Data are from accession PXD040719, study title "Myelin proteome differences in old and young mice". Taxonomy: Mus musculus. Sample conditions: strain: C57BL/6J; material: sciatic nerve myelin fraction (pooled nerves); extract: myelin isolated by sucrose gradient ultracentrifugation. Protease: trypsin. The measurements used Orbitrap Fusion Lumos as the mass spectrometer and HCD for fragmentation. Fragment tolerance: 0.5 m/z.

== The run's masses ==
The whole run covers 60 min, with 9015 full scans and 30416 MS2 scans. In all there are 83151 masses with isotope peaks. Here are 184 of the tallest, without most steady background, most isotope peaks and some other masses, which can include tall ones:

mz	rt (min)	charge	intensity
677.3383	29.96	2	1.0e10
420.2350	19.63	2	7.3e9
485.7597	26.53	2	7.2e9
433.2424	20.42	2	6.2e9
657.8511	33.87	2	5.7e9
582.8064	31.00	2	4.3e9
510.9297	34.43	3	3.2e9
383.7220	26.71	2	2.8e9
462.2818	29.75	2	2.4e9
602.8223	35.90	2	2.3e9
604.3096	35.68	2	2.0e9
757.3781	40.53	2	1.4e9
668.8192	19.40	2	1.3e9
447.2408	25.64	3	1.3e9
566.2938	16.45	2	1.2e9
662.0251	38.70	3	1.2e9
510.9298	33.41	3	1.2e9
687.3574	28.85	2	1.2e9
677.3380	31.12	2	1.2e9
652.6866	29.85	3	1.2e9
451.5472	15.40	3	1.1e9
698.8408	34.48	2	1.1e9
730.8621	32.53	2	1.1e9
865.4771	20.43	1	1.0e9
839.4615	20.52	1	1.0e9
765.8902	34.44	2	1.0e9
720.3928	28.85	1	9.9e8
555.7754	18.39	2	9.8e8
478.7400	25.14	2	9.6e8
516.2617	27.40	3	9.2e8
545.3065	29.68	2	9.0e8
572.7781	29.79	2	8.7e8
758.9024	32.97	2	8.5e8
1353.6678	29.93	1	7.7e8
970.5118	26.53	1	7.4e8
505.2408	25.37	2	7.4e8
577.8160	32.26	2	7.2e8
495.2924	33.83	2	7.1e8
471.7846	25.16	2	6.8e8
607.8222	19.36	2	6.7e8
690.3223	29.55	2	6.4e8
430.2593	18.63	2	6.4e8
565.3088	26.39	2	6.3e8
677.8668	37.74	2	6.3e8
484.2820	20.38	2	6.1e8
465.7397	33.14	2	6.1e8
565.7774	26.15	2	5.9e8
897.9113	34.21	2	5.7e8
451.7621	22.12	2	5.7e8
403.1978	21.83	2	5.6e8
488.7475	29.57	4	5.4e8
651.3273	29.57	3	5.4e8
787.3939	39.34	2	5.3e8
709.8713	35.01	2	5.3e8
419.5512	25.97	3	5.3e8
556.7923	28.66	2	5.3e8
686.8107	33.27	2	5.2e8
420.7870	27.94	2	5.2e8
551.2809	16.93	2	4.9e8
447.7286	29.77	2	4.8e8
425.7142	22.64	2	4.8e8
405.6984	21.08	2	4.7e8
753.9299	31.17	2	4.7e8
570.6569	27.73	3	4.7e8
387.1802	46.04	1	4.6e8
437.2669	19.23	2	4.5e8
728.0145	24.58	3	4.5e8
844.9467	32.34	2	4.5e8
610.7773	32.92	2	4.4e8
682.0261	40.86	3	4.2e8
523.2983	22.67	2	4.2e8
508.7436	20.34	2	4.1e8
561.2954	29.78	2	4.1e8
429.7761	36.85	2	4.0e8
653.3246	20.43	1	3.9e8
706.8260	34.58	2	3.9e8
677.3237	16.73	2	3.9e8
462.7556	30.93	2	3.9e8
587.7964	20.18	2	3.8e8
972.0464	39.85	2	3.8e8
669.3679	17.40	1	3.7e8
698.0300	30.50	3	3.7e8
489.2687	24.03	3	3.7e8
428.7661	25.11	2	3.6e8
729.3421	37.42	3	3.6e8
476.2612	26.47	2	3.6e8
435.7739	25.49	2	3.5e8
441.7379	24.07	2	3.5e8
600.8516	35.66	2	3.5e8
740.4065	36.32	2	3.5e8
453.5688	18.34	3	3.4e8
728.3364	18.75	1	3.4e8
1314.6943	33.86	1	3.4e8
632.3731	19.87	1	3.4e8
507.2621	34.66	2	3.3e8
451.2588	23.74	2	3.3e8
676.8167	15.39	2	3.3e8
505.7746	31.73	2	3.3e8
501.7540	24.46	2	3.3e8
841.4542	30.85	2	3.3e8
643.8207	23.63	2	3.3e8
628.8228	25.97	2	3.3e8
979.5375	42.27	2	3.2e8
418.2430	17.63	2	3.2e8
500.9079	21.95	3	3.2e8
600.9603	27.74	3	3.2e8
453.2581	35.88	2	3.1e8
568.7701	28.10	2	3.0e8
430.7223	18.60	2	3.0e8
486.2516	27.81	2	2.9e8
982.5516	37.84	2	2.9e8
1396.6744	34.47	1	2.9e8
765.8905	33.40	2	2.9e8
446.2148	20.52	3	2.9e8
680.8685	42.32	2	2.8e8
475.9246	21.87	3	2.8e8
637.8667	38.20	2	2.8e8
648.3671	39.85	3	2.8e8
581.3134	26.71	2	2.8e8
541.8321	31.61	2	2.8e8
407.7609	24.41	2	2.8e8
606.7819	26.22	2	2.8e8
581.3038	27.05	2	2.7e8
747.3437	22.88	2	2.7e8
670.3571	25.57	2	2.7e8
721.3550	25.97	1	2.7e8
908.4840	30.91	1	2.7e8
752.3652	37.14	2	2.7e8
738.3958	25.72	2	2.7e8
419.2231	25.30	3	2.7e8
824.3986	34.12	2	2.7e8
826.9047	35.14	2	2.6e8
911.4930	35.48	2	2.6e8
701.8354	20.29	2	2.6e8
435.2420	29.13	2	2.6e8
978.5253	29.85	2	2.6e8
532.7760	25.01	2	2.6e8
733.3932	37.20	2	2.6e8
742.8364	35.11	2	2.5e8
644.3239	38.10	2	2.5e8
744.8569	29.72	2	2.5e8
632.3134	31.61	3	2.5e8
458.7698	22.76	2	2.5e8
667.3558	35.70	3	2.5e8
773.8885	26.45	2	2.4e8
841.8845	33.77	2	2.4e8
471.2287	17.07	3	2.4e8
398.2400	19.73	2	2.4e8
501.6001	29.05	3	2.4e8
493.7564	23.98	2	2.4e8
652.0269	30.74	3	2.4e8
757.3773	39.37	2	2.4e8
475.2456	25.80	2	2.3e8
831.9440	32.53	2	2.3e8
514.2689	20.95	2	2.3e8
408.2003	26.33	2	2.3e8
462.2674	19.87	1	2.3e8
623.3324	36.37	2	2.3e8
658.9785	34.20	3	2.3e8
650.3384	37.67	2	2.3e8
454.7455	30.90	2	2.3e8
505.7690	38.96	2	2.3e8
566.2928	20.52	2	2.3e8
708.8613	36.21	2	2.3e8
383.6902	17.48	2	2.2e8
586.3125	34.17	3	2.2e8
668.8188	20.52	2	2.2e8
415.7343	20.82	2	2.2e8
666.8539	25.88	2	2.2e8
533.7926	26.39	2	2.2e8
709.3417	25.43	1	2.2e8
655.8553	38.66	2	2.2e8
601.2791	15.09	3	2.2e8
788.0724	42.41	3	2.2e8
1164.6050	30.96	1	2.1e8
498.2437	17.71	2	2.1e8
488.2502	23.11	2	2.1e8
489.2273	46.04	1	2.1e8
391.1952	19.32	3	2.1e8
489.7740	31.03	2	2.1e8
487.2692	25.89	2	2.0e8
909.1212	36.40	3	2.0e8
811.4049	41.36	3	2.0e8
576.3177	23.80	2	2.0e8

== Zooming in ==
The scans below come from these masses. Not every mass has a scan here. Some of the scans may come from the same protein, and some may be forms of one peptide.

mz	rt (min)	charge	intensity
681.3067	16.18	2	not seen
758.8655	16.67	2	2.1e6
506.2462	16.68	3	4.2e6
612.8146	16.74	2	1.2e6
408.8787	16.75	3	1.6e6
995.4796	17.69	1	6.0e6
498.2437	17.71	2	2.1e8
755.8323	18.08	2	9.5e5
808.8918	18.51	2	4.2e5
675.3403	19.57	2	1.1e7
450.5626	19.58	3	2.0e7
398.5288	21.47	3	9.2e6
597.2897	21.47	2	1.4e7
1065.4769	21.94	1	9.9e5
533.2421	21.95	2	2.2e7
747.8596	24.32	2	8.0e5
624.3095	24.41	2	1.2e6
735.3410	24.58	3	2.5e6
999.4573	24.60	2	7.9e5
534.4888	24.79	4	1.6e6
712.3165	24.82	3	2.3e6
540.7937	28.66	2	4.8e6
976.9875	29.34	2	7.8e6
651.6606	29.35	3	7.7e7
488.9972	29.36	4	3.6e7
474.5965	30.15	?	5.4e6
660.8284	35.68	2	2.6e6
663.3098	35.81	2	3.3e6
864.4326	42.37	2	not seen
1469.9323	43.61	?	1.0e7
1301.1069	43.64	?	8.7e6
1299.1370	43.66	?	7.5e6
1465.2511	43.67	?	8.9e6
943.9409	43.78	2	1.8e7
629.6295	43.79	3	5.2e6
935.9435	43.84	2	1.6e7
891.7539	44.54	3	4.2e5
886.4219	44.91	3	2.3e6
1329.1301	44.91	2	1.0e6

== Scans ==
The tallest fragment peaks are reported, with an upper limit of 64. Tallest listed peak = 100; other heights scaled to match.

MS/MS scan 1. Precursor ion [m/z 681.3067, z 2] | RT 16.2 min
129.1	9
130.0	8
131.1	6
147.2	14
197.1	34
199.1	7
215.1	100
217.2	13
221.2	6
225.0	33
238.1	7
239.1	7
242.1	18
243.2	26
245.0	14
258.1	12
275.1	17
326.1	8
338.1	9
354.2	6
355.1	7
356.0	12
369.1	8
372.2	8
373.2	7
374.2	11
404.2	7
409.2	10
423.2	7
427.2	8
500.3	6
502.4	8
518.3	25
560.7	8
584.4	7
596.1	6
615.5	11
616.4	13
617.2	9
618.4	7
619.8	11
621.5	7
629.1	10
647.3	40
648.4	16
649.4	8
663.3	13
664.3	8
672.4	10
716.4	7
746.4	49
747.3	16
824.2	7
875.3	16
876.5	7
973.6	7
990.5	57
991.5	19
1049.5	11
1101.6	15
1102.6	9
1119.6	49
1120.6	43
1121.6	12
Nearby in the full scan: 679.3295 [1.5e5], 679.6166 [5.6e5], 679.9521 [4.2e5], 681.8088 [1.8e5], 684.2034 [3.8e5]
Peak assignments: {"147.2": "y1 +K", "275.1": "y2 +Q", "404.2": "y3 +E", "518.3": "y4 +N", "647.3": "y5 +E", "746.4": "y6 +V", "875.3": "y7 +E", "990.5": "y8 +N(+0.98)", "1119.6": "y9 +E", "243.2": "b2 +EL", "372.2": "b3 +E", "616.4": "b5 +N(+0.98)E", "129.1": "y1-H2O", "258.1": "y2-NH3", "500.3": "y4-H2O", "1101.6": "y9-H2O", "354.2": "b3-H2O", "355.1": "b3-NH3", "215.1": "a2", "672.4": "p-H2O²⁺", "648.4": "y5 isotope", "747.3": "y6 isotope", "991.5": "y8 isotope", "1102.6": "y9-H2O isotope", "1120.6": "y9 isotope"}
Peptide candidates:
- ELEN(+0.98)EVENEQK (prob. 98%)
Protein: Myosin-4 (Myh4, Q5SX39)

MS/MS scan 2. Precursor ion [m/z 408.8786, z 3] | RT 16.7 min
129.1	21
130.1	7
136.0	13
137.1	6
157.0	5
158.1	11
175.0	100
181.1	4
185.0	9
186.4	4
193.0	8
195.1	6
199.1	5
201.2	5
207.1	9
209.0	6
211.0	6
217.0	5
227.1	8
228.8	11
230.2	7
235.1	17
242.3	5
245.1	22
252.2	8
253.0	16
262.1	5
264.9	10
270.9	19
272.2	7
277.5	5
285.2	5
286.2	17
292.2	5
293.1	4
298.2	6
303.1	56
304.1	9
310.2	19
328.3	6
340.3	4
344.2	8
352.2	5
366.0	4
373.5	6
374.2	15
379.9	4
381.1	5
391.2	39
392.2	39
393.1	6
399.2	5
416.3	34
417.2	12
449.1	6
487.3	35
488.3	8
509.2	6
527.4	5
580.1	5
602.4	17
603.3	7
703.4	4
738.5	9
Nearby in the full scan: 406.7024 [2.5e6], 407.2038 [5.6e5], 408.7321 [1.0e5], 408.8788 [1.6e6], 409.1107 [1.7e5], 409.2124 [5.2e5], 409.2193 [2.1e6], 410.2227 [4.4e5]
Peak assignments: {"175.0": "y1 +R", "303.1": "y2 +Q", "416.3": "y3 +I", "487.3": "y4 +A", "602.4": "y5 +D", "703.4": "y6 +T", "352.2": "y6²⁺", "230.2": "b2 +TK", "738.5": "b6", "158.1": "y1-NH3", "286.2": "y2-NH3", "136.0": "imm(Y)", "417.2": "y3 isotope", "488.3": "y4 isotope", "603.3": "y5 isotope"}
Peptide candidates:
- TKYETDAIQR (prob. 98%)
Protein: Myosin-4 (Myh4, Q5SX39) (or a close relative)

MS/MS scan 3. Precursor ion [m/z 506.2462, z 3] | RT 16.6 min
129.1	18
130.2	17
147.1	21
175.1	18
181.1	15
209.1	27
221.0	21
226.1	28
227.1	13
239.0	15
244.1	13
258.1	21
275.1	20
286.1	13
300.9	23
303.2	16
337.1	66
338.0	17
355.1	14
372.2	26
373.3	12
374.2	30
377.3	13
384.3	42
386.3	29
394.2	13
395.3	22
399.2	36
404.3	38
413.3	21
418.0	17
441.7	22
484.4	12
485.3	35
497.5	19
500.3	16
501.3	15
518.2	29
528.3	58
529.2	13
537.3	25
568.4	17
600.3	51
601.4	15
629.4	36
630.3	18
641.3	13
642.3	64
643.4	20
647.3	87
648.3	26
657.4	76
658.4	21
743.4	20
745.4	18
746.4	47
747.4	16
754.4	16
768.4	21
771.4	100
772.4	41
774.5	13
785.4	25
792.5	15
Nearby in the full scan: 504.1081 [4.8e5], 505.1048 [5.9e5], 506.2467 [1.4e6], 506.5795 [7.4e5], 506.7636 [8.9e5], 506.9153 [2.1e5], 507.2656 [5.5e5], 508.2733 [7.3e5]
Against scan 1, this peptide measures about 155.12 Da heavier. Shared peaks include scan 1's y1, y2, y3, y4, y5 and y6. Moved by the same mass: that scan's b5 to 771.4 (b6 here).
Peak assignments: {"147.1": "y1 +K", "275.1": "y2 +Q", "404.3": "y3 +E", "518.2": "y4 +N", "647.3": "y5 +E", "746.4": "y6 +V", "374.2": "y6²⁺", "286.1": "b2 +RE", "399.2": "b3 +L", "528.3": "b4 +E", "642.3": "b5 +N", "771.4": "b6 +E", "386.3": "b6²⁺", "377.3": "b6-H2O²⁺", "129.1": "a1 or y1-H2O", "258.1": "y2-NH3 or a2", "529.2": "b4 isotope", "643.4": "b5 isotope", "648.3": "y5 isotope", "747.4": "y6 isotope", "772.4": "b6 isotope"}
Peptide candidates:
- RELENEVENEQK (prob. 99%)
Protein: Myosin-4 (Myh4, Q5SX39)

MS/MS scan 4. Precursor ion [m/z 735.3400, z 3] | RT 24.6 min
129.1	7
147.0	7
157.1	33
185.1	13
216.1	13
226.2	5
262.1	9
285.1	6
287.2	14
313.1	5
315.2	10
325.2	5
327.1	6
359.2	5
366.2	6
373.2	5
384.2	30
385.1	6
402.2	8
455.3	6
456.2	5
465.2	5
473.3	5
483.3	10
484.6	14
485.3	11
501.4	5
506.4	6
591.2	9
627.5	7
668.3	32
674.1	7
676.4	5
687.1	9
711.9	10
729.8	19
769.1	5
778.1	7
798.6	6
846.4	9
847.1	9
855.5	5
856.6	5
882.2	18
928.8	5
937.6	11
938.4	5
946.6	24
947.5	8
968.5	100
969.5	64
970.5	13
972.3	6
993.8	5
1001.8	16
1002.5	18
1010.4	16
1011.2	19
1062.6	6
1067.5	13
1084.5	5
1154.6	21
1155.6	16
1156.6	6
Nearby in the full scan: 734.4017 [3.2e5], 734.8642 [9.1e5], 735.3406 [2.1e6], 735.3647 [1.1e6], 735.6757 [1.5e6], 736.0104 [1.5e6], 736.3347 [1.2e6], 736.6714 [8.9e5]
Peak assignments: {"147.0": "y1 +K", "262.1": "y2 +D", "591.2": "y5 +AEE", "1084.5": "y9", "846.4": "y14²⁺", "882.2": "y15²⁺ +A", "946.6": "y16²⁺ +E", "1010.4": "y17²⁺ +Q", "711.9": "y18³⁺ +L", "185.1": "b2 +AL", "313.1": "b3 +Q", "687.1": "b12²⁺", "972.3": "b17²⁺", "129.1": "y1-H2O", "373.2": "y3-H2O", "937.6": "y16-H2O²⁺", "157.1": "a2", "285.1": "a3", "485.3": "y8²⁺ or a5", "668.3": "y17-H2O³⁺ or y17-NH3³⁺"}
Peptide candidates:
- ALQEAHQQTLDDLQAEEDK and a sodium ion in place of a proton (+21.982 Da), position not fixed by the fragments (prob. 90%)
Protein: Myosin-4 (Myh4, Q5SX39) (or a close relative)

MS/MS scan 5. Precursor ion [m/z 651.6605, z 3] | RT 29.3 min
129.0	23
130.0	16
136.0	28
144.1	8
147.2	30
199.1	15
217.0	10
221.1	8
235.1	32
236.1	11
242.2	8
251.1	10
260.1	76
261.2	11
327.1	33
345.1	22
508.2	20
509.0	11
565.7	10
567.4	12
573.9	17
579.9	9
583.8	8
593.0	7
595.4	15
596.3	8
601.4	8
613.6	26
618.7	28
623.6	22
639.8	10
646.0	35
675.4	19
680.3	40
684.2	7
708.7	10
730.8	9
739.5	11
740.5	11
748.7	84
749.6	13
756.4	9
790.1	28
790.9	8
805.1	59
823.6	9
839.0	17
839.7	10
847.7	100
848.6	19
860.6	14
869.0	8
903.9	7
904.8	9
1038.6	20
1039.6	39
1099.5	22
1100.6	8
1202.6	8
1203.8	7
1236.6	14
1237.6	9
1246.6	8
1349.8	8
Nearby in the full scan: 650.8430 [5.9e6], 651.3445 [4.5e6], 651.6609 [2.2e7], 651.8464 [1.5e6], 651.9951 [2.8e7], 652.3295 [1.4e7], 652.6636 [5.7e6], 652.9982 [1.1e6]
Peak assignments: {"147.2": "y1 +K", "260.1": "y2 +L", "675.4": "y6", "508.2": "y9²⁺ +ALR", "623.6": "y11²⁺ +DD", "680.3": "y12²⁺ +L", "748.7": "y13²⁺ +H", "805.1": "y14²⁺ +L", "869.0": "y15²⁺ +Q", "579.9": "y15³⁺", "613.6": "y16³⁺ +T", "217.0": "b2 +DT", "345.1": "b3 +Q", "595.4": "b5 +LH", "823.6": "b7 +LD", "639.8": "b11²⁺", "790.1": "b14²⁺ +GQD", "847.7": "b15²⁺ +D", "903.9": "b16²⁺ +L", "129.0": "y1-H2O", "242.2": "y2-H2O", "601.4": "y5-NH3", "739.5": "y13-H2O²⁺", "199.1": "b2-H2O", "327.1": "b3-H2O", "565.7": "y10²⁺ or b15³⁺", "646.0": "p-H2O³⁺", "596.3": "b5 isotope"}
Peptide candidates:
- DTQLHLDDALRGQDDLK (prob. 99%)
Protein: Myosin-4 (Myh4, Q5SX39)

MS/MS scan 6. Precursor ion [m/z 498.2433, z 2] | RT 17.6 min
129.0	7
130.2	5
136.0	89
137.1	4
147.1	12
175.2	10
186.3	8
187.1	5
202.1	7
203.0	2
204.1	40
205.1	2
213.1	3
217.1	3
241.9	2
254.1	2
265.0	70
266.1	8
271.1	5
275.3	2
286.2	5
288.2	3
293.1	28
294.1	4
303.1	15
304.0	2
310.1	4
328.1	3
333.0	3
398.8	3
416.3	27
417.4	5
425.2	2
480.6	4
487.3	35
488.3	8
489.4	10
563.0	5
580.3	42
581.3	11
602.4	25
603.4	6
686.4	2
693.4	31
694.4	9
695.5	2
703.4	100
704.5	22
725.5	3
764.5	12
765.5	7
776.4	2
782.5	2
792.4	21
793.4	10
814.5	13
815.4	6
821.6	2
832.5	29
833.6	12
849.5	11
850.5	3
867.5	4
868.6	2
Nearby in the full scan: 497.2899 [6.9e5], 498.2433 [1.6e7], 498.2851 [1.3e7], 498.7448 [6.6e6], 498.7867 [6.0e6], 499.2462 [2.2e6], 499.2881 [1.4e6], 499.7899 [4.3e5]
Compared with scan 2, this peptide measures about 229.14 Da lighter. Recurring here: that scan's y1, y2, y3, y4, y5 and y6.
Peak assignments: {"175.2": "y1 +R", "303.1": "y2 +Q", "416.3": "y3 +I", "487.3": "y4 +A", "602.4": "y5 +D", "703.4": "y6 +T", "832.5": "y7 +E", "293.1": "b2 +YE", "580.3": "b5 +TDA", "693.4": "b6 +I", "286.2": "y2-NH3", "686.4": "y6-NH3", "814.5": "y7-H2O", "275.3": "b2-H2O", "265.0": "a2", "489.4": "p-H2O²⁺", "417.4": "y3 isotope", "488.3": "y4 isotope", "581.3": "b5 isotope", "603.4": "y5 isotope", "694.4": "b6 isotope", "704.5": "y6 isotope", "833.6": "y7 isotope"}
Peptide candidates:
- YETDAIQR (prob. 99%)
Protein: Myosin-4 (Myh4, Q5SX39) (or a close relative)

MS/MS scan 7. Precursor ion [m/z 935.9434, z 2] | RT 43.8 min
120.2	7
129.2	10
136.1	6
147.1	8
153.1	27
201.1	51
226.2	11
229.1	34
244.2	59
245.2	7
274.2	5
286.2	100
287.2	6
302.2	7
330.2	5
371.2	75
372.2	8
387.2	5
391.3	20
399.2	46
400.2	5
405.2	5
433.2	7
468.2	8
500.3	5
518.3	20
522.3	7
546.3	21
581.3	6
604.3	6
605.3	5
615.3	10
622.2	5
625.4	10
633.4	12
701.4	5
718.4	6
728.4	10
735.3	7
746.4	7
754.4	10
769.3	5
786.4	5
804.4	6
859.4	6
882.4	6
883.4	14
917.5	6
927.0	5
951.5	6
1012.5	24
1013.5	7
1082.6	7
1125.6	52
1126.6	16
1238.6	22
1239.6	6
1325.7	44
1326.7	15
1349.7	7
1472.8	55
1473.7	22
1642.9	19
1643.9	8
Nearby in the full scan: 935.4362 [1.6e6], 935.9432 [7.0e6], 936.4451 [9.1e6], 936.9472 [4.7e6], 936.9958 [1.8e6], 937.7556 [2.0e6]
Peak assignments: {"147.1": "y1 +K", "244.2": "y2 +P", "391.3": "y3 +F", "522.3": "y4 +M", "625.4": "y5 +C", "754.4": "y6 +E", "883.4": "y7 +E", "1012.5": "y8 +E", "1125.6": "y9 +L", "1238.6": "y10 +I", "1325.7": "y11 +S", "1472.8": "y12 +F", "1642.9": "y14 +GI", "229.1": "b2 +PM", "286.2": "b3 +G", "399.2": "b4 +I", "546.3": "b5 +F", "633.4": "b6 +S", "746.4": "b7 +I", "859.4": "b8 +L", "1349.7": "b12", "129.2": "y1-H2O", "226.2": "y2-H2O", "615.3": "b6-H2O", "728.4": "b7-H2O", "201.1": "a2", "371.2": "a4", "518.3": "a5", "718.4": "a7", "927.0": "p-H2O²⁺", "120.2": "imm(F)", "400.2": "b4 isotope", "1013.5": "y8 isotope", "1126.6": "y9 isotope", "1239.6": "y10 isotope", "1326.7": "y11 isotope", "1473.7": "y12 isotope", "1643.9": "y14 isotope"}
Peptide candidates:
- PMGIFSILEEECMFPK (prob. 99%)
Protein: Myosin-4 (Myh4, Q5SX39) (or a close relative)

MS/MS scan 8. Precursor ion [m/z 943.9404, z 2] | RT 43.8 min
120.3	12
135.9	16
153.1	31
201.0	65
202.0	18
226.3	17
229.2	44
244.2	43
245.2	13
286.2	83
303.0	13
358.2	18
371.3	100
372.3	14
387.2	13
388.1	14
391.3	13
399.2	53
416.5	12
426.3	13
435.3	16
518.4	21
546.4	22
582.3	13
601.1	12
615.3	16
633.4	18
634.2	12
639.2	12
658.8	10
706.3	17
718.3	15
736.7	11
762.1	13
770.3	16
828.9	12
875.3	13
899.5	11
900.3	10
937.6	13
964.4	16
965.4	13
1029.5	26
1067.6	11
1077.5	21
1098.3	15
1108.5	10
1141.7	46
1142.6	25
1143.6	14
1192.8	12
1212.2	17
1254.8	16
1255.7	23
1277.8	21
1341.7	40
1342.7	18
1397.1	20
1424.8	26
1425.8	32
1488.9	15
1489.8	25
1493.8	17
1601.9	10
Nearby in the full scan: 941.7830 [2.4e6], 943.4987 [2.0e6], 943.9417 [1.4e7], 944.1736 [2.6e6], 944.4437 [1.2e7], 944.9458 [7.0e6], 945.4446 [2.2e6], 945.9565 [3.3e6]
Against scan 7, this peptide measures about 15.99 Da heavier. The peaks in common include scan 7's b2, b3, b4, b5, b6, y2 and y3. Moved by the same mass: that scan's y6 to 770.3, y7 to 899.5, y9 to 1141.7, y10 to 1254.8, y11 to 1341.7.
Peak assignments: {"244.2": "y2 +PK", "391.3": "y3 +F", "770.3": "y6 +ECM(+15.99)", "899.5": "y7 +E", "1141.7": "y9 +LE", "1254.8": "y10 +I", "1341.7": "y11 +S", "1488.9": "y12 +F", "1601.9": "y13 +I", "229.2": "b2 +PM", "286.2": "b3 +G", "399.2": "b4 +I", "546.4": "b5 +F", "633.4": "b6 +S", "226.3": "y2-H2O", "615.3": "b6-H2O", "201.0": "a2", "371.3": "a4", "518.4": "a5", "120.3": "imm(F)", "1142.6": "y9 isotope", "1342.7": "y11 isotope"}
Peptide candidates:
- PMGIFSILEEECM(+15.99)FPK (prob. 99%)
Protein: Myosin-4 (Myh4, Q5SX39) (or a close relative)

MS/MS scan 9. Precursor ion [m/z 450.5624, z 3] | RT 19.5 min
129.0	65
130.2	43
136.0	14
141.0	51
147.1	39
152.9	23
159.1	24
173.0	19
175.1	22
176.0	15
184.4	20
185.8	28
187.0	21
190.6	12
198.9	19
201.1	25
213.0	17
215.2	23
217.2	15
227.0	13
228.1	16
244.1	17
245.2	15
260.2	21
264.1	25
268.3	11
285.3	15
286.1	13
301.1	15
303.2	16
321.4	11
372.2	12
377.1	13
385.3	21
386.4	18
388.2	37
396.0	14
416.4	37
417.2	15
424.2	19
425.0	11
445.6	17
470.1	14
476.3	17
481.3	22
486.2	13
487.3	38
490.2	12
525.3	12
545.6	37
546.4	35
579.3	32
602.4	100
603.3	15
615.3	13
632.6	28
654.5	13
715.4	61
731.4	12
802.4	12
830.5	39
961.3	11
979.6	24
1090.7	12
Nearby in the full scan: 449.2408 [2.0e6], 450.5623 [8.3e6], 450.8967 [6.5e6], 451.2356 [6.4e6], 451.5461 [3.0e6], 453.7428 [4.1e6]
Peak assignments: {"147.1": "y1 +K", "260.2": "y2 +L", "476.3": "y4 +SE", "579.3": "y5 +C", "285.3": "b2 +RK", "264.1": "b4²⁺ +LE", "961.3": "b8", "481.3": "b8²⁺", "1090.7": "b9 +E", "545.6": "b9²⁺", "602.4": "b10²⁺ +L", "372.2": "y3-NH3", "129.0": "a1 or y1-H2O"}
Peptide candidates:
- RKLEDECSELK (prob. 99%)
Protein: Myosin-4 (Myh4, Q5SX39) (or a close relative)

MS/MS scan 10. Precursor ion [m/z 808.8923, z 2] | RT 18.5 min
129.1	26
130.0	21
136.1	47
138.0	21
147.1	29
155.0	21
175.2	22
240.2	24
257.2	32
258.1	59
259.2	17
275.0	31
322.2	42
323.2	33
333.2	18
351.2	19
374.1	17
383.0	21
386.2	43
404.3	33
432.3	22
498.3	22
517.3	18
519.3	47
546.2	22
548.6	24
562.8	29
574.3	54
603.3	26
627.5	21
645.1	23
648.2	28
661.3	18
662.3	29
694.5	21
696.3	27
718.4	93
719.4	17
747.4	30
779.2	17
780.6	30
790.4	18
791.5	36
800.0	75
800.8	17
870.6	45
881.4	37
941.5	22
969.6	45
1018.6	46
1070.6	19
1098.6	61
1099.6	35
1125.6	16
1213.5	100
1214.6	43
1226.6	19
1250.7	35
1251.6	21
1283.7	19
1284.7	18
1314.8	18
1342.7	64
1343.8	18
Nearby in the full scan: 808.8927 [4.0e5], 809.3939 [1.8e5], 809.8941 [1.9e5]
Compared with scan 1, the neutral mass is about 255.17 Da heavier. Recurring here: scan 1's y1, y2 and y3. Shifted by that mass: that scan's b2 to 498.3 (b4 here), b3 to 627.5 (b5 here).
Peak assignments: {"147.1": "y1 +K", "275.0": "y2 +Q", "404.3": "y3 +E", "519.3": "y4 +N(+0.98)", "648.2": "y5 +E", "747.4": "y6 +V", "498.3": "b4", "627.5": "b5 +E", "870.6": "b7 +NE", "969.6": "b8 +V", "1098.6": "b9 +E", "1213.5": "b10 +N(+0.98)", "1342.7": "b11 +E", "129.1": "y1-H2O", "257.2": "y2-H2O", "941.5": "a8", "1070.6": "a9", "800.0": "p-H2O²⁺", "1099.6": "b9 isotope", "1214.6": "b10 isotope", "1343.8": "b11 isotope"}
Peptide candidates:
- VRELENEVEN(+0.98)EQK (prob. 99%)
Protein: Myosin-4 (Myh4, Q5SX39)

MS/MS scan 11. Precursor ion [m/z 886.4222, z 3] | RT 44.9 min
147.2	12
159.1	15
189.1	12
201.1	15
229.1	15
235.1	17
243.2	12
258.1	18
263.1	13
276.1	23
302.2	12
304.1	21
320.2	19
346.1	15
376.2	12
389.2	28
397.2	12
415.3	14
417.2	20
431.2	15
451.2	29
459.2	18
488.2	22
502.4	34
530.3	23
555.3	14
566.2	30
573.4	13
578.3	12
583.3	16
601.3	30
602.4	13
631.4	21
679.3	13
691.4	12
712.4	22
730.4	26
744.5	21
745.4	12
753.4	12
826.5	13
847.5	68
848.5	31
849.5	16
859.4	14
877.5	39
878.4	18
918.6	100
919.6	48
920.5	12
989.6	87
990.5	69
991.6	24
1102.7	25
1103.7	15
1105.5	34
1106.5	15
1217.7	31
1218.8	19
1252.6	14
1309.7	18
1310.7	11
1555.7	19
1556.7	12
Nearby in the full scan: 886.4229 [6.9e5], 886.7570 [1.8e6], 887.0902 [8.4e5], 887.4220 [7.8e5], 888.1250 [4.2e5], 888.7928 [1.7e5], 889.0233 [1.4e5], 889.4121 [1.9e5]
Peak assignments: {"147.2": "y1 +K", "276.1": "y2 +E", "389.2": "y3 +I", "502.4": "y4 +L", "631.4": "y5 +E", "744.5": "y6 +I", "847.5": "y7 +C", "918.6": "y8 +A", "989.6": "y9 +A", "1102.7": "y10 +L", "1217.7": "y11 +D", "415.3": "b4", "601.3": "b5 +W", "730.4": "b6 +E", "877.5": "b7 +F", "1105.5": "b9 +ID", "1252.6": "b10 +F", "1309.7": "b11 +G", "1555.7": "b13 +MD", "258.1": "y2-H2O", "397.2": "b4-H2O", "583.3": "b5-H2O", "859.4": "b7-H2O", "573.4": "a5", "602.4": "b5 isotope", "745.4": "y6 isotope", "848.5": "y7 isotope", "878.4": "b7 isotope", "919.6": "y8 isotope", "1103.7": "y10 isotope", "1106.5": "b9 isotope", "1218.8": "y11 isotope", "1310.7": "b11 isotope", "1556.7": "b13 isotope"}
Peptide candidates:
- EGIDWEFIDFGMDLAACIELIEK (prob. 99%)
Protein: Myosin-4 (Myh4, Q5SX39)

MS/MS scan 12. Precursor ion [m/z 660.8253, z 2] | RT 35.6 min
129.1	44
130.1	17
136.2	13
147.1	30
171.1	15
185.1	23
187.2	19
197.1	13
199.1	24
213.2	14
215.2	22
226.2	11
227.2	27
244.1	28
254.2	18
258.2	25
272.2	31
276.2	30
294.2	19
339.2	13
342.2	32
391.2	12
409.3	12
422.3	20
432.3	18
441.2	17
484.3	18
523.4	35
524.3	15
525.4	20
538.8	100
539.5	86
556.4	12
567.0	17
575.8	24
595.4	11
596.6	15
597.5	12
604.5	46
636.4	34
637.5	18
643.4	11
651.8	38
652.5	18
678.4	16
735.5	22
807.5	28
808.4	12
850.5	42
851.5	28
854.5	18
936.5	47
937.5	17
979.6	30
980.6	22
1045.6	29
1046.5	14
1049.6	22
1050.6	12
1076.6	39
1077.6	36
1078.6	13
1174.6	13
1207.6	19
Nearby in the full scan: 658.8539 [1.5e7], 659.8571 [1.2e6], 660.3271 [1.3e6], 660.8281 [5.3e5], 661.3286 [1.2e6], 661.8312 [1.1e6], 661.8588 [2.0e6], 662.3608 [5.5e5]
Peak assignments: {"147.1": "y1 +K", "276.2": "y2 +E", "391.2": "y3 +D", "678.4": "y5 +MR", "807.5": "y6 +E", "936.5": "y7 +E", "1049.6": "y8 +L", "525.4": "y8²⁺", "575.8": "y9²⁺ +T", "1207.6": "y10 +G", "604.5": "y10²⁺", "171.1": "b2 +LG", "272.2": "b3 +T", "643.4": "b6 +LEE", "1045.6": "b9 +MRD", "523.4": "b9²⁺", "1174.6": "b10 +E", "129.1": "y1-H2O", "258.2": "y2-H2O", "254.2": "b3-H2O", "651.8": "p-H2O²⁺", "808.4": "y6 isotope", "937.5": "y7 isotope", "1046.5": "b9 isotope", "1050.6": "y8 isotope"}
Peptide candidates:
- LGTLEEMRDEK (prob. 99%)
Protein: Myosin-4 (Myh4, Q5SX39)

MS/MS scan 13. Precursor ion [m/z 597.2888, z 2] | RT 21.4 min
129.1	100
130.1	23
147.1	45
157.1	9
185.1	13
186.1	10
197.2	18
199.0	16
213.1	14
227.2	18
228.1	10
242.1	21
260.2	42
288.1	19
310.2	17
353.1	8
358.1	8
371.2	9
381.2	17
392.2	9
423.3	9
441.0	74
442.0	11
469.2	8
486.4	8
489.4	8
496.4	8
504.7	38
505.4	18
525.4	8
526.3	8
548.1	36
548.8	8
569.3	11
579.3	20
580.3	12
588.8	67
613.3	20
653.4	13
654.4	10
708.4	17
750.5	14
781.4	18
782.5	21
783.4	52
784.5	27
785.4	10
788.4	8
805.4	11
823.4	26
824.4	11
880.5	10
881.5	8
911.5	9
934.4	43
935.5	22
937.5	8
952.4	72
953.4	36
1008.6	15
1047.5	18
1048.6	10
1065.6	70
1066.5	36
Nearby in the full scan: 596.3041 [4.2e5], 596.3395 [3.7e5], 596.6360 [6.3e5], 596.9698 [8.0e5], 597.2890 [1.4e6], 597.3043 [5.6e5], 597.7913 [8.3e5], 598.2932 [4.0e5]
Compared with scan 9, this peptide measures about 156.10 Da lighter. The peaks in common include that scan's y1, y2 and y5. Moved by the same mass: scan 9's b8 to 805.4 (b7 here), b9 to 934.4 (b8 here).
Peak assignments: {"147.1": "y1 +K", "260.2": "y2 +L", "579.3": "y5 +CSE", "708.4": "y6 +E", "823.4": "y7 +D", "952.4": "y8 +E", "1065.6": "y9 +L", "242.1": "b2 +KL", "371.2": "b3 +E", "805.4": "b7", "934.4": "b8 +E", "1047.5": "b9 +L", "129.1": "y1-H2O", "469.2": "b4-NH3", "788.4": "b7-NH3", "824.4": "y7 isotope", "935.5": "b8 isotope", "953.4": "y8 isotope", "1048.6": "b9 isotope", "1066.5": "y9 isotope"}
Peptide candidates:
- KLEDECSELK (prob. 99%)
Protein: Myosin-4 (Myh4, Q5SX39) (or a close relative)

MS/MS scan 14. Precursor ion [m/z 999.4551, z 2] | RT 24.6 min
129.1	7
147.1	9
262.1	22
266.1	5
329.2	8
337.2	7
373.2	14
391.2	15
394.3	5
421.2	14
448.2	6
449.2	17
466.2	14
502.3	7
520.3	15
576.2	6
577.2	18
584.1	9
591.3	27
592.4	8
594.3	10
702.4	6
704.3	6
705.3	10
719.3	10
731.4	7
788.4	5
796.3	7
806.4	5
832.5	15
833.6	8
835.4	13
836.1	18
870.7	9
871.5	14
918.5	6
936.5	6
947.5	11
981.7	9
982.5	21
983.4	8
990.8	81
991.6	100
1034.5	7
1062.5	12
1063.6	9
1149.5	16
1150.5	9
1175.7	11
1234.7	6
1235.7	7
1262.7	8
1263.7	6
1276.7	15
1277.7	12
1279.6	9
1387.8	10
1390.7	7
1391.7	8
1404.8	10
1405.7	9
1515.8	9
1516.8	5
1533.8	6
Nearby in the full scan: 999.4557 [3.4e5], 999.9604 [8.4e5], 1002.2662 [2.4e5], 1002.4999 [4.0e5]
Against scan 4, this peptide measures about 206.10 Da lighter. The two peak together, so the shorter may have broken off the longer in the ion source. Recurring here: that scan's y1, y2 and y5.
Peak assignments: {"147.1": "y1 +K", "262.1": "y2 +D", "391.2": "y3 +E", "520.3": "y4 +E", "591.3": "y5 +A", "719.3": "y6 +Q", "832.5": "y7 +L", "947.5": "y8 +D", "1062.5": "y9 +D", "1175.7": "y10 +L", "1276.7": "y11 +T", "1404.8": "y12 +Q", "835.4": "y14²⁺ +HQ", "329.2": "b3 +QEA", "466.2": "b4 +H", "594.3": "b5 +Q", "936.5": "b8 +QTL", "1279.6": "b11 +DDL", "129.1": "y1-H2O", "373.2": "y3-H2O", "502.3": "y4-H2O", "702.4": "y6-NH3", "1387.8": "y12-NH3", "1515.8": "y13-NH3", "448.2": "b4-H2O", "449.2": "b4-NH3", "576.2": "b5-H2O", "577.2": "b5-NH3", "704.3": "b6-H2O", "705.3": "b6-NH3", "806.4": "b7-NH3", "918.5": "b8-H2O", "1034.5": "b9-NH3", "1149.5": "b10-NH3", "1262.7": "b11-NH3", "1390.7": "b12-NH3", "990.8": "p-H2O²⁺", "592.4": "y5 isotope", "833.6": "y7 isotope", "1063.6": "y9 isotope", "1150.5": "b10-NH3 isotope", "1263.7": "b11-NH3 isotope", "1277.7": "y11 isotope", "1391.7": "b12-NH3 isotope", "1405.7": "y12 isotope", "1516.8": "y13-NH3 isotope"}
Peptide candidates:
- QEAHQQTLDDLQAEEDK (prob. 99%)
Protein: Myosin-4 (Myh4, Q5SX39) (or a close relative)

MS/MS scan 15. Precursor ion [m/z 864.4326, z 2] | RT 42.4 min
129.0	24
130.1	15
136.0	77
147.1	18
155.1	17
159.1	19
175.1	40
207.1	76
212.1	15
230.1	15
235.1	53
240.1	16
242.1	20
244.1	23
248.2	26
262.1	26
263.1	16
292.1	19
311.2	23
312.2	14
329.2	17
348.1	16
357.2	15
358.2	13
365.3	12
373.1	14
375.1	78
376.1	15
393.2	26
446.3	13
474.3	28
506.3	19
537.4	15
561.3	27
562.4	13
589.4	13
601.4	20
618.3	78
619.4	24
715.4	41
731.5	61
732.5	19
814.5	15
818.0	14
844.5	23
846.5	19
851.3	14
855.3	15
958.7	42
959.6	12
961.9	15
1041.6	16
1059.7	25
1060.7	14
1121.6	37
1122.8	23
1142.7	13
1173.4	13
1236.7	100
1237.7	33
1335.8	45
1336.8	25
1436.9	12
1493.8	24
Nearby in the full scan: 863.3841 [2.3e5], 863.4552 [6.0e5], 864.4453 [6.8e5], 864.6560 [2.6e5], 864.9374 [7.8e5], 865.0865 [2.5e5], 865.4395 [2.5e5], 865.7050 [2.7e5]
Peak assignments: {"147.1": "y1 +K", "262.1": "y2 +D", "561.3": "y4 +WL", "618.3": "y5 +G", "731.5": "y6 +I", "844.5": "y7 +I", "958.7": "y8 +N", "1121.6": "y9 +Y", "1236.7": "y10 +D", "1335.8": "y11 +V", "1436.9": "y12 +T", "1493.8": "y13 +G", "235.1": "b2 +YA", "292.1": "b3 +G", "393.2": "b4 +T", "244.1": "y2-H2O", "357.2": "y3-H2O", "601.4": "y5-NH3", "474.3": "b5-H2O", "589.4": "b6-H2O", "207.1": "a2", "365.3": "a4", "375.1": "y3 or b4-H2O", "855.3": "p-H2O²⁺", "159.1": "imm(W)", "562.4": "y4 isotope", "619.4": "y5 isotope", "732.5": "y6 isotope", "959.6": "y8 isotope", "1122.8": "y9 isotope", "1237.7": "y10 isotope", "1336.8": "y11 isotope"}
Peptide candidates:
- YAGTVDYNIIGWLDK (prob. 99%)
Protein: Myosin-4 (Myh4, Q5SX39)

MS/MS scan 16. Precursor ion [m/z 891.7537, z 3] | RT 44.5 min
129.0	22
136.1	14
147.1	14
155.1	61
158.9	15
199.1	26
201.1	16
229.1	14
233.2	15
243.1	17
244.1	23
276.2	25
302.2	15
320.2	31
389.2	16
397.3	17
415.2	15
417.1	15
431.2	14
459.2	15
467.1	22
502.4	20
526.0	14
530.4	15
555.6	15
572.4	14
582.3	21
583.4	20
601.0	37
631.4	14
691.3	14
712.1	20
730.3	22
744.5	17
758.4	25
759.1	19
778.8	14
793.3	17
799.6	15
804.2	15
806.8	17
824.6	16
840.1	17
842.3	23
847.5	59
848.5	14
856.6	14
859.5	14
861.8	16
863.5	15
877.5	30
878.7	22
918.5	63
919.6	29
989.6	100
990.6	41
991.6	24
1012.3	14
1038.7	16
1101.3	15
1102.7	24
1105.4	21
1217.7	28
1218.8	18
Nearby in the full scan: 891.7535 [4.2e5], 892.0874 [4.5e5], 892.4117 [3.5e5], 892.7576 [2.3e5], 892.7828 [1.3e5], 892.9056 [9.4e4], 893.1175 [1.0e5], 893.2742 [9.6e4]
Against scan 11, this peptide measures about 15.99 Da heavier. The peaks in common include that scan's y4, y5, y6, y7, y8, y9, y10 and y11.
Peak assignments: {"147.1": "y1 +K", "276.2": "y2 +E", "389.2": "y3 +I", "502.4": "y4 +L", "631.4": "y5 +E", "744.5": "y6 +I", "847.5": "y7 +C", "918.5": "y8 +A", "989.6": "y9 +A", "1102.7": "y10 +L", "1217.7": "y11 +D", "415.2": "b4", "730.3": "b6 +WE", "877.5": "b7 +F", "1105.4": "b9 +ID", "397.3": "b4-H2O", "859.5": "b7-H2O", "848.5": "y7 isotope", "919.6": "y8 isotope", "1218.8": "y11 isotope"}
Peptide candidates:
- EGIDWEFIDFGM(+15.99)DLAACIELIEK (prob. 99%)
Protein: Myosin-4 (Myh4, Q5SX39)

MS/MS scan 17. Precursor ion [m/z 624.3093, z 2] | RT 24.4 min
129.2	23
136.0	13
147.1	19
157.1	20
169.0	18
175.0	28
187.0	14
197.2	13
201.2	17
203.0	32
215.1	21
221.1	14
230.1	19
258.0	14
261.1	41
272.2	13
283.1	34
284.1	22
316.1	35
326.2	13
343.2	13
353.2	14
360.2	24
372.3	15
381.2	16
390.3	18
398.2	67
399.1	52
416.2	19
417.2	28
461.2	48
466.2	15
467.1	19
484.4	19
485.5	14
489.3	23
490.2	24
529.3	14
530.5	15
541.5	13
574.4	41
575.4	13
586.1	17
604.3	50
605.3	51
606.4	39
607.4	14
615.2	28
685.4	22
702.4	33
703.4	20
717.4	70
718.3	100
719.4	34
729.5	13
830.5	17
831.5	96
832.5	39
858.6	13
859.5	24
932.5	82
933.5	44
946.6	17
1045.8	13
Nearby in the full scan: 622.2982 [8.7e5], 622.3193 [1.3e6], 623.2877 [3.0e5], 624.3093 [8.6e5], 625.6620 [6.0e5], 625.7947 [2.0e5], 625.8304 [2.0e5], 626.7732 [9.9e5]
Peak assignments: {"147.1": "y1 +K", "261.1": "y3 +GG", "390.3": "y4 +E", "461.2": "y5 +A", "574.4": "y6 +I", "702.4": "y7 +Q", "831.5": "y8 +E", "416.2": "y8²⁺", "932.5": "y9 +T", "203.0": "b2 +SD", "316.1": "b3 +L", "417.2": "b4 +T", "858.6": "b8", "129.2": "y1-H2O", "685.4": "y7-NH3", "175.0": "a2", "575.4": "y6 isotope", "832.5": "y8 isotope", "933.5": "y9 isotope"}
Peptide candidates:
- SDLTEQIAEGGK (prob. 99%)
Protein: Myosin-4 (Myh4, Q5SX39) (or a close relative)

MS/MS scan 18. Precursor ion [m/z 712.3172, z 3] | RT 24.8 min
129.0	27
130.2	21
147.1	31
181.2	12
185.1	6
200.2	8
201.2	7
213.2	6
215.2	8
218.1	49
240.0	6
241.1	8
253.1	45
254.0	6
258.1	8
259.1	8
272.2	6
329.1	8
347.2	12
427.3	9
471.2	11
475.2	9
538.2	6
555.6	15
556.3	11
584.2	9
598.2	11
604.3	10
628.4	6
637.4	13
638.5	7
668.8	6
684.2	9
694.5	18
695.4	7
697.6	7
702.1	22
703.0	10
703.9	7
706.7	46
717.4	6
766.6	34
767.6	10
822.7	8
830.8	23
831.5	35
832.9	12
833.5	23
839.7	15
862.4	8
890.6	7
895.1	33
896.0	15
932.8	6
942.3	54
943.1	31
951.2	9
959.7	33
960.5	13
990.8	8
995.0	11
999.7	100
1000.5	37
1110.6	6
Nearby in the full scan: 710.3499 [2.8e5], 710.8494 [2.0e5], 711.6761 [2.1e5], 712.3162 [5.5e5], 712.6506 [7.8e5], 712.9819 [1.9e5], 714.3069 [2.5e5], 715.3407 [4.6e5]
Peak assignments: {"147.1": "y1 +K", "218.1": "y2 +A", "347.2": "y3 +E", "475.2": "y4 +Q", "604.3": "y5 +E", "862.4": "y7 +EE", "832.9": "y13²⁺", "890.6": "y14²⁺ +D", "942.3": "y15²⁺ +C", "999.7": "y16²⁺ +D", "253.1": "b2 +HD", "471.2": "b4 +CD", "584.2": "b5 +L", "427.3": "b7²⁺ +LR", "1110.6": "b9 +EQ", "637.4": "b10²⁺ +Y", "702.1": "b11²⁺ +E", "766.6": "b12²⁺ +E", "830.8": "b13²⁺ +E", "895.1": "b14²⁺ +Q", "959.7": "b15²⁺ +E", "995.0": "b16²⁺ +A", "129.0": "y1-H2O", "200.2": "y2-H2O", "329.1": "y3-H2O", "555.6": "b9²⁺ or y13³⁺", "706.7": "p-H2O³⁺"}
Peptide candidates:
- HDCDLLREQYEEEQEAK (prob. 99%)
Protein: Myosin-4 (Myh4, Q5SX39) (or a close relative)

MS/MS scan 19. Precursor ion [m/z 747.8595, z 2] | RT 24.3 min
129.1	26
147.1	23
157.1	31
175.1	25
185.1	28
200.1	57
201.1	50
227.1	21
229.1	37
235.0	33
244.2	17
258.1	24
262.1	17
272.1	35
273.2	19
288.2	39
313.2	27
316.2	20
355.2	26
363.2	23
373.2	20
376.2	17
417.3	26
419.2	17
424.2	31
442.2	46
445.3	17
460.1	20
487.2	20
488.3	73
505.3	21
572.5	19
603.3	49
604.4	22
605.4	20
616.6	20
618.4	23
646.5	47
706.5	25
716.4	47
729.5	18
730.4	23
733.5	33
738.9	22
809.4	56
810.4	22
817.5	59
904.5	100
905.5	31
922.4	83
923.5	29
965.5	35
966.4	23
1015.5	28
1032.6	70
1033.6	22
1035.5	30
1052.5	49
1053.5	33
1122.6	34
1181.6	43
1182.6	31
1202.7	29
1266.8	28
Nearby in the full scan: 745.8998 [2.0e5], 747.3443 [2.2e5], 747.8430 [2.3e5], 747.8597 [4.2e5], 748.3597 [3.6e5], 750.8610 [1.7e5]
Peak assignments: {"175.1": "y1 +R", "288.2": "y2 +I", "417.3": "y3 +E", "488.3": "y4 +A", "603.3": "y5 +D", "716.4": "y6 +L", "817.5": "y7 +T", "904.5": "y8 +S", "1032.6": "y9 +Q", "1266.8": "y11 +SM(+15.99)", "229.1": "b2 +VE", "316.2": "b3 +S", "157.1": "y1-H2O", "1015.5": "y9-NH3", "445.3": "b4-H2O", "738.9": "p-H2O²⁺", "604.4": "y5 isotope", "905.5": "y8 isotope", "1033.6": "y9 isotope"}
Peptide candidates:
- VESM(+15.99)QSTLDAEIR (prob. 99%)
Protein: Myosin-4 (Myh4, Q5SX39) (or a close relative)

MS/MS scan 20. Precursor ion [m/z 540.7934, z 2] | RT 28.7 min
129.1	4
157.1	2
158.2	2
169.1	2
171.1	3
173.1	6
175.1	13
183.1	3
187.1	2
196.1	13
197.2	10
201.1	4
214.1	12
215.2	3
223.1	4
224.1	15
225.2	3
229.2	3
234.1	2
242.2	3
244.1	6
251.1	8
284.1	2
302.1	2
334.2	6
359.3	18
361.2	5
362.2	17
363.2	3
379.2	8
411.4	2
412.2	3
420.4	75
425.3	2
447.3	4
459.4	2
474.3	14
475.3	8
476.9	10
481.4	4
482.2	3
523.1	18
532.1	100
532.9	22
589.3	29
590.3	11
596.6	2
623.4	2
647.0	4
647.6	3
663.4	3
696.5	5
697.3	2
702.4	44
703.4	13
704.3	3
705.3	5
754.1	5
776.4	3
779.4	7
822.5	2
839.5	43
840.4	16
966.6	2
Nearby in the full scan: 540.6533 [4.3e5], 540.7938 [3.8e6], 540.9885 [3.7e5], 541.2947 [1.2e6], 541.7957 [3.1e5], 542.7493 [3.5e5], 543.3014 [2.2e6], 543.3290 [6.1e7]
Peak assignments: {"175.1": "y1 +R", "359.3": "y3 +AL", "474.3": "y4 +D", "589.3": "y5 +D", "702.4": "y6 +L", "839.5": "y7 +H", "420.4": "y7²⁺", "476.9": "y8²⁺ +L", "242.2": "b2 +QL", "379.2": "b3 +H", "157.1": "y1-H2O", "822.5": "y7-NH3", "224.1": "b2-H2O", "361.2": "b3-H2O", "362.2": "b3-NH3", "705.3": "b6-NH3", "776.4": "b7-NH3", "214.1": "a2", "532.1": "p-H2O²⁺", "363.2": "b3-NH3 isotope", "703.4": "y6 isotope", "840.4": "y7 isotope"}
Peptide candidates:
- QLHLDDALR (prob. 99%)
Protein: Myosin-4 (Myh4, Q5SX39) (or a close relative)

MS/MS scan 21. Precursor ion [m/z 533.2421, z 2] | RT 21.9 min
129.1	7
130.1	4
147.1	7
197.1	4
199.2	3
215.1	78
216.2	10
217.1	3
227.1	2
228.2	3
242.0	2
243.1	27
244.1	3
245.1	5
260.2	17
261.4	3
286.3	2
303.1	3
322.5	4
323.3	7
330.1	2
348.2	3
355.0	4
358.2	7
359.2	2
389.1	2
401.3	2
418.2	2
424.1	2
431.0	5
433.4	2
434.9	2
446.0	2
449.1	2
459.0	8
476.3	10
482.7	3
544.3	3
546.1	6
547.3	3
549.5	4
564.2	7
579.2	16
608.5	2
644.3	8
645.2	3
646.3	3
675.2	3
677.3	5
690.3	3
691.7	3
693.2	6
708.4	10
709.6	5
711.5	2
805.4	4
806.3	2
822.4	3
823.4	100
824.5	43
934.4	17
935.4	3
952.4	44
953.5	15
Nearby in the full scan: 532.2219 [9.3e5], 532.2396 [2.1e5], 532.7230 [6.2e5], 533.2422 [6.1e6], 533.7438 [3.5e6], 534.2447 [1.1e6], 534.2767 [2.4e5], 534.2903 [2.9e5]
Compared with scan 13, this peptide measures about 128.09 Da lighter. Recurring here: scan 13's y1, y2, y5, y6, y7 and y8. Shifted by that mass: that scan's b3 to 243.1 (b2 here), b7 to 677.3 (b6 here).
Peak assignments: {"147.1": "y1 +K", "260.2": "y2 +L", "476.3": "y4 +SE", "579.2": "y5 +C", "708.4": "y6 +E", "823.4": "y7 +D", "952.4": "y8 +E", "243.1": "b2 +LE", "358.2": "b3 +D", "677.3": "b6 +ECS", "129.1": "y1-H2O", "690.3": "y6-H2O", "805.4": "y7-H2O", "934.4": "y8-H2O", "215.1": "a2", "330.1": "a3", "359.2": "b3 isotope", "709.6": "y6 isotope", "824.5": "y7 isotope", "953.5": "y8 isotope"}
Peptide candidates:
- LEDECSELK (prob. 99%)
Protein: Myosin-4 (Myh4, Q5SX39) (or a close relative)

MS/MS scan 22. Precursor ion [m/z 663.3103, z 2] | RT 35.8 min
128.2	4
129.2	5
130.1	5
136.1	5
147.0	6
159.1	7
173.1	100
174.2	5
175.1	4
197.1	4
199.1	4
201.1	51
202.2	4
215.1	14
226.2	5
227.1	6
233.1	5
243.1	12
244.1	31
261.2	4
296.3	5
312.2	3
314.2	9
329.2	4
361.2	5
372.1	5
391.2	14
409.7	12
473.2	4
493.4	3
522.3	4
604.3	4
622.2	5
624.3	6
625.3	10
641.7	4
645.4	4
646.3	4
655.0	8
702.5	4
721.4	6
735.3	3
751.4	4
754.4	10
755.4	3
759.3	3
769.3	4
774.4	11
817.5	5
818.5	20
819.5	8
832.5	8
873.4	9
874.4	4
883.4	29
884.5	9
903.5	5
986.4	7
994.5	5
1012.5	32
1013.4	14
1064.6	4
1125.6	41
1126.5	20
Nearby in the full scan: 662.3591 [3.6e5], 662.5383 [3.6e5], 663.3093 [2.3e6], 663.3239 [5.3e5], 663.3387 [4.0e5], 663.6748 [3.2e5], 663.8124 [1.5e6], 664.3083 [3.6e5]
Relative to scan 7, the neutral mass is about 545.27 Da lighter. Shared peaks include that scan's y2, y3, y4, y5, y6, y7, y8 and y9. Shifted by that mass: scan 7's b7 to 201.1 (b2 here), b8 to 314.2 (b3 here).
Peak assignments: {"147.0": "y1 +K", "244.1": "y2 +P", "391.2": "y3 +F", "522.3": "y4 +M", "625.3": "y5 +C", "754.4": "y6 +E", "883.4": "y7 +E", "1012.5": "y8 +E", "1125.6": "y9 +L", "201.1": "b2 +SI", "314.2": "b3 +L", "129.2": "y1-H2O", "226.2": "y2-H2O", "227.1": "y2-NH3", "994.5": "y8-H2O", "296.3": "b3-H2O", "1064.6": "b9-H2O", "173.1": "a2", "755.4": "y6 isotope", "884.5": "y7 isotope", "1013.4": "y8 isotope", "1126.5": "y9 isotope"}
Peptide candidates:
- SILEEECMFPK (prob. 99%)
Protein: Myosin-4 (Myh4, Q5SX39) (or a close relative)

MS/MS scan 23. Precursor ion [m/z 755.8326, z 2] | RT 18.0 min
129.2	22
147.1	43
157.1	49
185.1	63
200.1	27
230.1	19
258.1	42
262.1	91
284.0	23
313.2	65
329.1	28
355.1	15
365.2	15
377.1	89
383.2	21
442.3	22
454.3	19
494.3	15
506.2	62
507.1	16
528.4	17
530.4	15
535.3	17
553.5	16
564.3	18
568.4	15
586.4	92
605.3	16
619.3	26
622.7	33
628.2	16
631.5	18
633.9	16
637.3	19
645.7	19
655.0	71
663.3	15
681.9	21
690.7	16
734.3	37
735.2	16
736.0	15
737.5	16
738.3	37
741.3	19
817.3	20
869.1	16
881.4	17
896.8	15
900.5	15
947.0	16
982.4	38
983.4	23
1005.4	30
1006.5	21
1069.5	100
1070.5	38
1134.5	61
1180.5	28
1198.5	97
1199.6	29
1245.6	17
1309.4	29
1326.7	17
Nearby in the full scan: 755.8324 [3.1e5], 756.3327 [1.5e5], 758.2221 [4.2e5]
Peak assignments: {"147.1": "y1 +K", "262.1": "y2 +D", "377.1": "y3 +N(+0.98)", "506.2": "y4 +E", "619.3": "y5 +I", "734.3": "y6 +D", "881.4": "y7 +M(+15.99)", "982.4": "y8 +T", "1069.5": "y9 +S", "535.3": "y9²⁺", "1198.5": "y10 +E", "1326.7": "y11 +Q", "185.1": "b2 +LA", "313.2": "b3 +Q", "442.3": "b4 +E", "1005.4": "b9", "1134.5": "b10 +E", "129.2": "y1-H2O", "157.1": "a2", "507.1": "y4 isotope", "735.2": "y6 isotope", "983.4": "y8 isotope", "1006.5": "b9 isotope", "1070.5": "y9 isotope", "1199.6": "y10 isotope"}
Peptide candidates:
- LAQESTM(+15.99)DIEN(+0.98)DK (prob. 99%)
Protein: Myosin-4 (Myh4, Q5SX39) (or a close relative)

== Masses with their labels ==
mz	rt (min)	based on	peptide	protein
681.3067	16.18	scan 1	ELEN(+0.98)EVENEQK	Myh4
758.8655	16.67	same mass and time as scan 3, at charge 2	RELENEVENEQK	Myh4
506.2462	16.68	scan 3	RELENEVENEQK	Myh4
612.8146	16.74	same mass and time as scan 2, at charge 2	TKYETDAIQR	Myh4 (or a close relative)
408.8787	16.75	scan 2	TKYETDAIQR	Myh4 (or a close relative)
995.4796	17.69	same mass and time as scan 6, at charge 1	YETDAIQR	Myh4 (or a close relative)
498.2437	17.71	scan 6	YETDAIQR	Myh4 (or a close relative)
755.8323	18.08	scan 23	LAQESTM(+15.99)DIEN(+0.98)DK	Myh4 (or a close relative)
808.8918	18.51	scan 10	VRELENEVEN(+0.98)EQK	Myh4
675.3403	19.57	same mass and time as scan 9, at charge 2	RKLEDECSELK	Myh4 (or a close relative)
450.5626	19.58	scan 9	RKLEDECSELK	Myh4 (or a close relative)
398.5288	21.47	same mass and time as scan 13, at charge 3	KLEDECSELK	Myh4 (or a close relative)
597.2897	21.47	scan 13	KLEDECSELK	Myh4 (or a close relative)
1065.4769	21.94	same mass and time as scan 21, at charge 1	LEDECSELK	Myh4 (or a close relative)
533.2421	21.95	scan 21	LEDECSELK	Myh4 (or a close relative)
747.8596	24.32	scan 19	VESM(+15.99)QSTLDAEIR	Myh4 (or a close relative)
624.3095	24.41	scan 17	SDLTEQIAEGGK	Myh4 (or a close relative)
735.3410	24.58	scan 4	ALQEAHQQTLDDLQAEEDK plus a sodium ion in place of a proton (+21.982 Da), site not determined	Myh4 (or a close relative)
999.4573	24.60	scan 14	QEAHQQTLDDLQAEEDK	Myh4 (or a close relative)
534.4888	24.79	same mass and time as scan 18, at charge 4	HDCDLLREQYEEEQEAK	Myh4 (or a close relative)
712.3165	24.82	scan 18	HDCDLLREQYEEEQEAK	Myh4 (or a close relative)
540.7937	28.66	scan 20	QLHLDDALR	Myh4 (or a close relative)
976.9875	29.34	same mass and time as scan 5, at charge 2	DTQLHLDDALRGQDDLK	Myh4
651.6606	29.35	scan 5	DTQLHLDDALRGQDDLK	Myh4
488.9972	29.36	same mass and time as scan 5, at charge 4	DTQLHLDDALRGQDDLK	Myh4
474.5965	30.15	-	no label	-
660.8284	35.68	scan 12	LGTLEEMRDEK	Myh4
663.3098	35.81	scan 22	SILEEECMFPK	Myh4 (or a close relative)
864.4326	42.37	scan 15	YAGTVDYNIIGWLDK	Myh4
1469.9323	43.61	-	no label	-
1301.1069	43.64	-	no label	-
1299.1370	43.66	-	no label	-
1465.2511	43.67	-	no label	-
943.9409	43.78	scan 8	PMGIFSILEEECM(+15.99)FPK	Myh4 (or a close relative)
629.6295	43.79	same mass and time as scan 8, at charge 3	PMGIFSILEEECM(+15.99)FPK	Myh4 (or a close relative)
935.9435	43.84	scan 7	PMGIFSILEEECMFPK	Myh4 (or a close relative)
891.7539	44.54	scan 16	EGIDWEFIDFGM(+15.99)DLAACIELIEK	Myh4
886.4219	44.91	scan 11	EGIDWEFIDFGMDLAACIELIEK	Myh4
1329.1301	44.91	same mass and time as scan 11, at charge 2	EGIDWEFIDFGMDLAACIELIEK	Myh4

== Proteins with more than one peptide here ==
- Scans 1, 2, 3, 4, 5, 6, 7, 8, 9, 10, 11, 12, 13, 14, 15, 16, 17, 18, 19, 20, 21, 22 and 23: 21 peptides of Myosin-4 (Myh4, Q5SX39). These scans cover residues 507-545, 585-599, 774-784, 945-955, 1002-1020, 1065-1077, 1342-1358, 1377-1386, 1514-1525, 1598-1610, 1656-1672 and 1823-1835 of its 1939 residues. 14 of the peptides could also come from a close relative.